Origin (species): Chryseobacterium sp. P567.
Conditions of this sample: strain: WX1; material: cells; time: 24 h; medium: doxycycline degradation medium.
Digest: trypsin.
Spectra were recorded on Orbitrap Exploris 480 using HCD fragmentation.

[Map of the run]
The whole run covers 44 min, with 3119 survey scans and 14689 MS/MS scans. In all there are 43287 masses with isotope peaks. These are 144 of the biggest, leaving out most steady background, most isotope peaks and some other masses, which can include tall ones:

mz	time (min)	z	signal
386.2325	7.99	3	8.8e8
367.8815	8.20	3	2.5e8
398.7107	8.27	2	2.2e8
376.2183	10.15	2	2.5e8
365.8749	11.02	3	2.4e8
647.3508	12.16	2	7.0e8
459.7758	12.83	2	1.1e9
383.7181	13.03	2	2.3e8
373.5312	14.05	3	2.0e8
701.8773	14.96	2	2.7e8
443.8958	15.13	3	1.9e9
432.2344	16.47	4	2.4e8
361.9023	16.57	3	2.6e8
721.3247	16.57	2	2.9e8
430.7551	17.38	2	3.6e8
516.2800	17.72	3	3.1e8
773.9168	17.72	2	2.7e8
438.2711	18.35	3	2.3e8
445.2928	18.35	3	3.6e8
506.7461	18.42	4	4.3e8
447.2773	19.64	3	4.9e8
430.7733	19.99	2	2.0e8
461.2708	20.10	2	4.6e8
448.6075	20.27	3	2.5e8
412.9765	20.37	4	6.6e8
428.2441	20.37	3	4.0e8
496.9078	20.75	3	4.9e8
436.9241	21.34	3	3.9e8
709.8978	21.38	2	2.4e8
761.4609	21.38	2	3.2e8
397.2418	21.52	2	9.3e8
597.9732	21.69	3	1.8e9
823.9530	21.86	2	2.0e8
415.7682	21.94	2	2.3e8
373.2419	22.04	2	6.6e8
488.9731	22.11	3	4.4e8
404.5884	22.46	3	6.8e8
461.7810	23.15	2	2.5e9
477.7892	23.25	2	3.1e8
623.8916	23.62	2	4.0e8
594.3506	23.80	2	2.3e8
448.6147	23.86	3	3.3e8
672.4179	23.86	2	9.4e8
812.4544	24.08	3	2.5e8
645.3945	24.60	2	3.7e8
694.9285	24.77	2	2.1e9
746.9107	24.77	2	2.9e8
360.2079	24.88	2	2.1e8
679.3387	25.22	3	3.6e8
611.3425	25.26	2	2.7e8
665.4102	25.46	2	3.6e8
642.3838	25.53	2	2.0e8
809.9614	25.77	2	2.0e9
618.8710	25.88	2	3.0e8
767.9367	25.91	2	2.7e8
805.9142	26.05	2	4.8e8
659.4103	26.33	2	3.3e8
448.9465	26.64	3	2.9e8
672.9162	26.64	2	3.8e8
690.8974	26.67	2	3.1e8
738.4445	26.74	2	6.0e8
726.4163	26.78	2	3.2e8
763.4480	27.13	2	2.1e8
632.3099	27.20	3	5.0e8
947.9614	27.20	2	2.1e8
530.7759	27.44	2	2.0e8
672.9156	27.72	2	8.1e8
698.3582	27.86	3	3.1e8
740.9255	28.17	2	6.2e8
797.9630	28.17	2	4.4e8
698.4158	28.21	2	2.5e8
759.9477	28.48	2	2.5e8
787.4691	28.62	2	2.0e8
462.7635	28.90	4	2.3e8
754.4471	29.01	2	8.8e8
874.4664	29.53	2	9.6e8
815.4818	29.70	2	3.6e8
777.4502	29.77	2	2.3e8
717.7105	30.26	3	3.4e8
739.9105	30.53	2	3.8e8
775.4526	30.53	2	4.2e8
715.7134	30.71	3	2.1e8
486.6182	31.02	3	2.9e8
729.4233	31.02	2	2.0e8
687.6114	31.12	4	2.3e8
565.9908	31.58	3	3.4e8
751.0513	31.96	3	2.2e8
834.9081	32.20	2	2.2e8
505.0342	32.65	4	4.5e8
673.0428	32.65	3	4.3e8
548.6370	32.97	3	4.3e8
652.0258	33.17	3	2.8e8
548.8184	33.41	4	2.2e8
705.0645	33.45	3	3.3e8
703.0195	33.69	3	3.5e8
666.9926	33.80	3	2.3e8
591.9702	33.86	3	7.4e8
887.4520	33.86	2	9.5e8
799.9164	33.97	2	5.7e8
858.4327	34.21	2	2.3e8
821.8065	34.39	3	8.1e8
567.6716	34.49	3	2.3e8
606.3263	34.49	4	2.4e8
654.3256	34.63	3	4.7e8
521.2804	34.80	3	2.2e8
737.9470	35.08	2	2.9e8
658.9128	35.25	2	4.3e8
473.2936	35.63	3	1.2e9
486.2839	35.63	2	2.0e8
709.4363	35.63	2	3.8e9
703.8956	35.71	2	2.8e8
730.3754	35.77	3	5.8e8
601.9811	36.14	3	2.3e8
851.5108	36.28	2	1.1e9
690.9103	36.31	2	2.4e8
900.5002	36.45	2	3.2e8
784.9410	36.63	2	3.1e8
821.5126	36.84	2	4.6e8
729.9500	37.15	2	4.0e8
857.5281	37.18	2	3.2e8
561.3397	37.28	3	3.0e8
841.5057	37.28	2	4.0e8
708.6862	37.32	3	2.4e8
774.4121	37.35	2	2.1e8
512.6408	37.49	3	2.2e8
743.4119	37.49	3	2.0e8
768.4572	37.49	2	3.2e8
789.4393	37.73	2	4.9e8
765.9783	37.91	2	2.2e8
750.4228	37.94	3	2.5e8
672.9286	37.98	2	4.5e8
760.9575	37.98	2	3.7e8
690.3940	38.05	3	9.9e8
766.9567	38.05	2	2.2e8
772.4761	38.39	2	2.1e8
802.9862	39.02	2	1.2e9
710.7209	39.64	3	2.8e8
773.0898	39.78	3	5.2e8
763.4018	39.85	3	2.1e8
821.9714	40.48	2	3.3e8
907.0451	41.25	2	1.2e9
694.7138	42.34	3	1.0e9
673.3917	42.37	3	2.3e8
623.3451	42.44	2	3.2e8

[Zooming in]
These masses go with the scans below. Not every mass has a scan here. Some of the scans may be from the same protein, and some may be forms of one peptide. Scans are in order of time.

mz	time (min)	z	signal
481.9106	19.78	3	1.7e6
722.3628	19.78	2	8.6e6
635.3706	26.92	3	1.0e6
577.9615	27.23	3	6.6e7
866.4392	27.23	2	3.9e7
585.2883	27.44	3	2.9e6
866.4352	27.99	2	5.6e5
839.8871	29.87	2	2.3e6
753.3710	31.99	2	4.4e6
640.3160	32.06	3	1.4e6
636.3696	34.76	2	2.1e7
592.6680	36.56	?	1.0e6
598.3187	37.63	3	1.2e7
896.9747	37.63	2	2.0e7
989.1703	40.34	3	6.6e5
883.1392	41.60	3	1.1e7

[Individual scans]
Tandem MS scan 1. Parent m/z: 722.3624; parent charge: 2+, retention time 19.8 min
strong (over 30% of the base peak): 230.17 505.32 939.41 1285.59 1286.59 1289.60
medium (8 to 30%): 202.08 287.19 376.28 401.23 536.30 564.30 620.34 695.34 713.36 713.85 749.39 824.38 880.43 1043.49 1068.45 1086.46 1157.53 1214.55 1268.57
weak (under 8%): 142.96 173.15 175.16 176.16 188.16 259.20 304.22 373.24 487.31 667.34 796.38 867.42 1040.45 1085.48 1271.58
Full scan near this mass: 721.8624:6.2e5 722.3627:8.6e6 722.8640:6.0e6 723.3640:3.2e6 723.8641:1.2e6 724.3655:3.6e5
Top hit: [+229.1629]-GNYMEDEK[+229.1629]
P(correct): 99%
Peaks accounted for: whole tag at 230.17 | a1 at 259.20 | b1 at 287.19 | a2 at 373.24 | y1 at 376.28 | b2 at 401.23 | y2-H2O at 487.31 | y2 at 505.32 | a3 at 536.30 | b3 at 564.30 | y3 at 620.34 | a4 at 667.34 | b4 at 695.34 | parent-H2O 2+ at 713.36 | parent-NH3 2+ at 713.85 | y4 at 749.39 | a5 at 796.38 | b5 at 824.38 | y5 at 880.43 | b6 at 939.41 | a7 at 1040.45 | y6 at 1043.49 | b7 at 1068.45 | y7 at 1157.53

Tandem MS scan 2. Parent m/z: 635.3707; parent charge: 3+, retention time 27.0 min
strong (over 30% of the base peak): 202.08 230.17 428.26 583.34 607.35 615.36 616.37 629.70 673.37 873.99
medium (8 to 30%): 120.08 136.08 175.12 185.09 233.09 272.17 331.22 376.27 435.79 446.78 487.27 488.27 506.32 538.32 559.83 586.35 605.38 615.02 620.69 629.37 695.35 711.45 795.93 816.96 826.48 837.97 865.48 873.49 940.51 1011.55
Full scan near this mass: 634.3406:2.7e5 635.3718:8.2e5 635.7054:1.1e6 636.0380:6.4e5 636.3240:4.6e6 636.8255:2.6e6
Top hit: [+229.1629]-TVQDIPEAAVK[+229.1629]PR with a sodium ion in place of a proton (+21.982 Da); the site is not settled
P(correct): 40%
Next best: another sequence or form, 60%
Peaks accounted for: y1 at 175.12 | whole tag at 230.17 | y2 at 272.17 | b1 at 331.22 | y6 2+ at 435.79 | y9 2+ at 605.38 | parent-H2O 3+ at 629.37 | parent-NH3 3+ at 629.70 | b4 at 695.35 | b11 2+ at 816.96

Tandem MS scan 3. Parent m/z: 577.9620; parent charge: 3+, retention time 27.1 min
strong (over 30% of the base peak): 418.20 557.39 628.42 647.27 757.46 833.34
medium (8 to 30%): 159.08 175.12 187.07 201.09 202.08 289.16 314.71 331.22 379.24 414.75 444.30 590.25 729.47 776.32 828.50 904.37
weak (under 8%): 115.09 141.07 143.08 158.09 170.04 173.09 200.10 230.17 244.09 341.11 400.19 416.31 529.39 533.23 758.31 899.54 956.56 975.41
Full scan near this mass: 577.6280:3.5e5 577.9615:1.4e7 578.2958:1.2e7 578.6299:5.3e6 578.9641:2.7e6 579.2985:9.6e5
Top hit: [+229.1629]-TLLAEAAGEGGDEGGR
P(correct): 99%
Peaks accounted for: internal AA-CO at 115.09 | internal AA at 143.08 | y1-NH3 at 158.09 | internal GE-CO at 159.08 | internal AE-CO at 173.09 | y1 at 175.12 | internal GE at 187.07 | internal AAG at 200.10 | internal AE at 201.09 | whole tag at 230.17 | internal GEG at 244.09 | y3 at 289.16 | b1 at 331.22 | y4-H2O at 400.19 | a2 at 416.31 | y4 at 418.20 | b2 at 444.30 | a3 at 529.39 | y5 at 533.23 | b3 at 557.39 | y6 at 590.25 | b4 at 628.42 | y7 at 647.27 | a5 at 729.47 | b5 at 757.46 | y8-H2O at 758.31 | y8 at 776.32 | b6 at 828.50 | y9 at 833.34 | b7 at 899.54 | y10 at 904.37 | b8 at 956.56 | y11 at 975.41

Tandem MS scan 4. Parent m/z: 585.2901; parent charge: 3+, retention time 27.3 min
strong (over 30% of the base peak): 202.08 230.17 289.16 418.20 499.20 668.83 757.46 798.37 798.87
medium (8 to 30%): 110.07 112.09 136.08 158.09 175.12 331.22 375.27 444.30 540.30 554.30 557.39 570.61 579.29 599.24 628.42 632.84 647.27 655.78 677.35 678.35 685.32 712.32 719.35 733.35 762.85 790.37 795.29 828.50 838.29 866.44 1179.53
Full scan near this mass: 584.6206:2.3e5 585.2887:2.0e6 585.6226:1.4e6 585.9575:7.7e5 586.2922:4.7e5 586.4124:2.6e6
Relative to scan 3, the neutral mass is about 21.98 Da heavier. The peaks in common include that scan's b3, b4, b5, b6, y1, y3, y4 and y7.
Top hit: [+229.1629]-TLLAEAAGEGGDEGGR and a sodium ion in place of a proton (+21.982 Da), position not fixed by the fragments
P(correct): 90%
Peaks accounted for: immonium R-NH3 at 112.09 | y1-NH3 at 158.09 | y1 at 175.12 | whole tag at 230.17 | y3 at 289.16 | b1 at 331.22 | y4 at 418.20 | b2 at 444.30 | y11 2+ at 499.20 | b3 at 557.39 | parent-H2O 3+ at 579.29 | y13 2+ at 599.24 | b4 at 628.42 | y7 at 647.27 | y14 2+ at 655.78 | y15 2+ at 712.32 | b5 at 757.46 | b6 at 828.50 | y9-NH3 at 838.29

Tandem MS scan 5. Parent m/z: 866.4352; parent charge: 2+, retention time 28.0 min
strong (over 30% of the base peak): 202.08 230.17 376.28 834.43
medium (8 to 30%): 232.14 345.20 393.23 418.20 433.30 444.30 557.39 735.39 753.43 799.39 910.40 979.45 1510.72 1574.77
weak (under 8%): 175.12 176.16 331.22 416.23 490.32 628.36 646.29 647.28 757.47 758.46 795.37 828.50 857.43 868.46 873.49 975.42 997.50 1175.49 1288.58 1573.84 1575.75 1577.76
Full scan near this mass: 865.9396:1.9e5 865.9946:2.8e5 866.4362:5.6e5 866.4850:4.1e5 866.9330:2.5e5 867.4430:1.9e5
The same neutral mass as scan 3, in a different charge state. Shared peaks include scan 3's b2, b3, b5, b6, y1, y4, y7 and y11.
Top hit: [+229.1629]-TLLAEAAGEGGDEGGR
P(correct): 99%
Peaks accounted for: y1 at 175.12 | whole tag at 230.17 | y2 at 232.14 | b1 at 331.22 | y4 at 418.20 | b2 at 444.30 | b3 at 557.39 | y7 at 647.28 | b5 at 757.47 | b6 at 828.50 | parent-H2O 2+ at 857.43 | y11 at 975.42 | y13 at 1175.49 | y14 at 1288.58

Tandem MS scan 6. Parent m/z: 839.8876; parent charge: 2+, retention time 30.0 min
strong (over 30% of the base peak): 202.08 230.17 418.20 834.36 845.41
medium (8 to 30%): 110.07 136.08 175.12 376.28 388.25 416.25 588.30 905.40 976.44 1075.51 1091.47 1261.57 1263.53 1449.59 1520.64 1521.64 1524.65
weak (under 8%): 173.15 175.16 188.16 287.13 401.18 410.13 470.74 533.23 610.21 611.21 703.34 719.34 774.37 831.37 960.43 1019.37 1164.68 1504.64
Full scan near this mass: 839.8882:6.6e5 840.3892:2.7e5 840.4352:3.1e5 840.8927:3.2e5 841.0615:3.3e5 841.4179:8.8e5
Top hit: [+229.1629]-WGDMDAAVADNER
P(correct): 99%
Peaks accounted for: y1 at 175.12 | whole tag at 230.17 | y2-NH3 at 287.13 | a1 at 388.25 | y3-NH3 at 401.18 | b1 at 416.25 | y3 at 418.20 | y4 at 533.23 | b3 at 588.30 | y6 at 703.34 | b4 at 719.34 | y7 at 774.37 | parent-NH3 2+ at 831.37 | b5 at 834.36 | y8 at 845.41 | b6 at 905.40 | y9 at 960.43 | b7 at 976.44 | b8 at 1075.51 | y10 at 1091.47 | b10 at 1261.57 | y12 at 1263.53

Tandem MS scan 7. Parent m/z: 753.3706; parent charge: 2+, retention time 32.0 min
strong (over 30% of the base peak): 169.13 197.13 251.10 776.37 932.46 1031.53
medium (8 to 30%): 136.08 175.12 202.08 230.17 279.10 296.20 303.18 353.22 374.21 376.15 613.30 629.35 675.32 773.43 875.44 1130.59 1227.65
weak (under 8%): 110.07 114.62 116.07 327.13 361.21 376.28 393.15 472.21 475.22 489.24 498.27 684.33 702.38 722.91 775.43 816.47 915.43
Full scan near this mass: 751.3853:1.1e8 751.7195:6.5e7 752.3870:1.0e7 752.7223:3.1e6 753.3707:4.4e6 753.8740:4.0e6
Top hit: DYPVVGVTWDQAR
P(correct): 99%
Peaks accounted for: immonium Y at 136.08 | internal PV-CO at 169.13 | y1 at 175.12 | internal PV at 197.13 | a2 at 251.10 | b2 at 279.10 | internal PVV at 296.20 | internal PVVG at 353.22 | y3 at 374.21 | b3 at 376.15 | y4-NH3 at 472.21 | b4 at 475.22 | y4 at 489.24 | b6-H2O at 613.30 | y5 at 675.32 | y6 at 776.37 | y7 at 875.44 | y8-NH3 at 915.43 | y8 at 932.46 | y9 at 1031.53 | y10 at 1130.59 | y11 at 1227.65

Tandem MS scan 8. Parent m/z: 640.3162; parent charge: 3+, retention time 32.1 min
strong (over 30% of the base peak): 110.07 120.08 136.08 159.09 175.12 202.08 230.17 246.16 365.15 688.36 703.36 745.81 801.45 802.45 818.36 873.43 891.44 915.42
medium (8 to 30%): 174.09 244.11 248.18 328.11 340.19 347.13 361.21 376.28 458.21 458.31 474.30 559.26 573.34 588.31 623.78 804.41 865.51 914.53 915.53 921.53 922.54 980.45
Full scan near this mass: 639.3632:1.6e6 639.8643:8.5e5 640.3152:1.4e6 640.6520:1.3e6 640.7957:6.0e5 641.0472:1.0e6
Top hit: [+229.1629]-MINDTSIPDDLNDAR
P(correct): 99%
Peaks accounted for: y1 at 175.12 | whole tag at 230.17 | y2 at 246.16 | internal PDD at 328.11 | b1 at 361.21 | y8 2+ at 458.21 | b2 at 474.30 | y5 at 588.31 | b4 at 703.36 | b5 at 804.41 | y7 at 818.36 | b6-H2O at 873.43 | b6 at 891.44 | y8 at 915.42

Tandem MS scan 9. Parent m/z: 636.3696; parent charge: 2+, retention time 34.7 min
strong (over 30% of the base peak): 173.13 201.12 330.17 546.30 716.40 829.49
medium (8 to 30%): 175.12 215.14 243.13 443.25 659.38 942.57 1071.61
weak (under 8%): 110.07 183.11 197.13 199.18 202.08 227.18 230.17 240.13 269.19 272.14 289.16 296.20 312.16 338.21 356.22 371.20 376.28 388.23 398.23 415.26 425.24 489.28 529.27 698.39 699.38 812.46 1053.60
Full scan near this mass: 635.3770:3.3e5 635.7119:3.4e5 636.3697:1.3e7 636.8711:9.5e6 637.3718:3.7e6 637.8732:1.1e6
Top hit: SLELLGIGTVNR
P(correct): 99%
Peaks accounted for: a2 at 173.13 | y1 at 175.12 | b2-H2O at 183.11 | internal LL-CO at 199.18 | b2 at 201.12 | internal LE-CO at 215.14 | internal LL at 227.18 | internal LE at 243.13 | y2-NH3 at 272.14 | y2 at 289.16 | b3-H2O at 312.16 | b3 at 330.17 | internal LEL-H2O at 338.21 | internal LEL at 356.22 | y3-NH3 at 371.20 | y3 at 388.23 | a4 at 415.26 | b4-H2O at 425.24 | b4 at 443.25 | y4 at 489.28 | y5-NH3 at 529.27 | y5 at 546.30 | y6 at 659.38 | y7-H2O at 698.39 | y7-NH3 at 699.38 | y7 at 716.40 | y8-NH3 at 812.46 | y8 at 829.49 | y9 at 942.57 | y10-H2O at 1053.60 | y10 at 1071.61

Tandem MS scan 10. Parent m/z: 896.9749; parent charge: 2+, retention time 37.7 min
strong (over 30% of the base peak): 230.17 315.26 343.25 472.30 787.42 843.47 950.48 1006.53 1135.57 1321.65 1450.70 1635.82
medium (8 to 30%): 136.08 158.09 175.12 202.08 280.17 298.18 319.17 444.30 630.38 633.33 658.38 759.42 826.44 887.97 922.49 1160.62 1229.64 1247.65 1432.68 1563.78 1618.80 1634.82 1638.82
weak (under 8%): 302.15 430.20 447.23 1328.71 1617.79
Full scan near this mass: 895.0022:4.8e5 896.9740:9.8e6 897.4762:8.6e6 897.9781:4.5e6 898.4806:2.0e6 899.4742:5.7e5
Top hit: [+229.1629]-IEWEYPLSVQSGR
P(correct): 99%
Peaks accounted for: immonium Y at 136.08 | y1-NH3 at 158.09 | y1 at 175.12 | whole tag at 230.17 | internal PLS-H2O at 280.17 | internal PLS at 298.18 | y3-NH3 at 302.15 | a1 at 315.26 | y3 at 319.17 | b1 at 343.25 | y4-NH3 at 430.20 | a2 at 444.30 | y4 at 447.23 | b2 at 472.30 | a3 at 630.38 | y6 at 633.33 | b3 at 658.38 | a4 at 759.42 | b4 at 787.42 | y8-NH3 at 826.44 | y8 at 843.47 | parent-H2O 2+ at 887.97 | a5 at 922.49 | b5 at 950.48 | y9 at 1006.53 | y10 at 1135.57 | b7 at 1160.62 | b8-H2O at 1229.64 | b8 at 1247.65 | y11 at 1321.65 | b9-H2O at 1328.71 | y12-H2O at 1432.68 | y12 at 1450.70

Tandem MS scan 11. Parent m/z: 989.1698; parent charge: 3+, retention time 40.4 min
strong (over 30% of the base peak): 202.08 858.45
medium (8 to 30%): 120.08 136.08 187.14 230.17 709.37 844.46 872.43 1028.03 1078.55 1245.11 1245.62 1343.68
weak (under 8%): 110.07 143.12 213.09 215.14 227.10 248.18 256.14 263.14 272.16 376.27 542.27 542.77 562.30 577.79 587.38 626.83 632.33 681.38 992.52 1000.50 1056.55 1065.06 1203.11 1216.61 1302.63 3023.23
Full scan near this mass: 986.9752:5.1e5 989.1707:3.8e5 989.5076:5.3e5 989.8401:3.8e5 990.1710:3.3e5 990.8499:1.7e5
Top hit: [+229.1629]-SSTGFYQTAEGK[+229.1629]PNGATFEGITIM
P(correct): 90%
Peaks accounted for: immonium F at 120.08 | immonium Y at 136.08 | whole tag at 230.17 | y2 at 263.14 | internal GIT at 272.16 | b4 at 562.30 | a5 at 681.38 | b5 at 709.37 | b12 2+ at 858.45 | b6 at 872.43 | b15 2+ at 992.52 | b7 at 1000.50 | b16 2+ at 1028.03 | b17 2+ at 1078.55 | b19 2+ at 1216.61 | b20 2+ at 1245.11 | b20 2+ 13C at 1245.62 | b22-NH3 2+ at 1343.68

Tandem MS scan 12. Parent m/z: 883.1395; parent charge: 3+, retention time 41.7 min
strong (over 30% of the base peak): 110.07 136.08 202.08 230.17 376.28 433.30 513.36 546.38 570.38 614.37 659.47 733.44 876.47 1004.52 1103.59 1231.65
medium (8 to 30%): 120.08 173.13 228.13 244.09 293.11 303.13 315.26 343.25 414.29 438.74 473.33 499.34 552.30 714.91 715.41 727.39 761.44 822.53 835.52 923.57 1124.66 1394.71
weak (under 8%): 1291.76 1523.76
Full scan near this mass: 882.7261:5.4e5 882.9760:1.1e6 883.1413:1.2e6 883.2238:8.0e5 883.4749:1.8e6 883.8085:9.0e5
Top hit: [+229.1629]-LGVDFDQVQYESNTYILGK[+229.1629]
P(correct): 65%
Next best: [+229.1629]-LGVDFDQVQYESNTYLLGK[+229.1629], 35%
Leucine and isoleucine cannot be told apart here.
Peaks accounted for, assuming the first: immonium F at 120.08 | immonium Y at 136.08 | internal QV at 228.13 | whole tag at 230.17 | internal DQ at 244.09 | internal YE at 293.11 | internal SNT at 303.13 | a1 at 315.26 | b1 at 343.25 | y1 at 376.28 | y2 at 433.30 | b3 at 499.34 | y3 at 546.38 | b4 at 614.37 | y4 at 659.47 | a5 at 733.44 | b5 at 761.44 | y5 at 822.53 | b6 at 876.47 | y6 at 923.57 | b7 at 1004.52 | b8 at 1103.59 | y8 at 1124.66 | b9 at 1231.65 | b10 at 1394.71 | b11 at 1523.76

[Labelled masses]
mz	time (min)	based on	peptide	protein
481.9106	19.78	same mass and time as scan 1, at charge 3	[+229.1629]-GNYMEDEK[+229.1629]	gldK
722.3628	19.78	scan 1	[+229.1629]-GNYMEDEK[+229.1629]	gldK
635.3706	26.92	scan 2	[+229.1629]-TVQDIPEAAVK[+229.1629]PR, carrying a sodium ion in place of a proton (+21.982 Da) at an undetermined site (only a guess)	gldK, if the peptide is right
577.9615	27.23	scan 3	[+229.1629]-TLLAEAAGEGGDEGGR	gldK
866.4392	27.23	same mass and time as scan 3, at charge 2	[+229.1629]-TLLAEAAGEGGDEGGR	gldK
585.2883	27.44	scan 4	[+229.1629]-TLLAEAAGEGGDEGGR and a sodium ion in place of a proton (+21.982 Da), position not fixed by the fragments	gldK
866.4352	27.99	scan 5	[+229.1629]-TLLAEAAGEGGDEGGR	gldK
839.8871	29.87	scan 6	[+229.1629]-WGDMDAAVADNER	gldK
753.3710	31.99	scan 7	DYPVVGVTWDQAR	gldK
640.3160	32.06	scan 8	[+229.1629]-MINDTSIPDDLNDAR	M1 family peptidase (A0A411DSI4)
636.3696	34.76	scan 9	SLELLGIGTVNR	argS
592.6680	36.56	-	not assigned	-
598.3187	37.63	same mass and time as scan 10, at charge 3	[+229.1629]-IEWEYPLSVQSGR	M1 family peptidase (A0A411DSI4)
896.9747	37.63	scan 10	[+229.1629]-IEWEYPLSVQSGR	M1 family peptidase (A0A411DSI4)
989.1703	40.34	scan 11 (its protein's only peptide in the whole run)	[+229.1629]-SSTGFYQTAEGK[+229.1629]PNGATFEGITIM	deoC (rests on one peptide)
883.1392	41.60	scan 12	[+229.1629]-LGVDFDQVQYESNTYILGK[+229.1629] (I or L uncertain)	a variant or close relative of argS

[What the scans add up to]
- Scans 1, 3, 4, 5, 6 and 7: 4 peptides of Gliding motility lipoprotein GldK (gldK, A0A411DPX8, Chryseobacterium indologenes). These scans cover residues 112-127, 219-231, 274-286 and 357-364 of its 473 residues. Scan 2 may belong here too.
- Scans 8 and 10: 2 peptides of M1 family peptidase (EU348_19955, A0A411DSI4, Chryseobacterium indologenes). These scans cover residues 155-167 and 364-378 of its 621 residues.
- Scans 9 and 12: 2 peptides of Arginine--tRNA ligase (argS, A0A411DKF6, Chryseobacterium indologenes) or of its close relatives.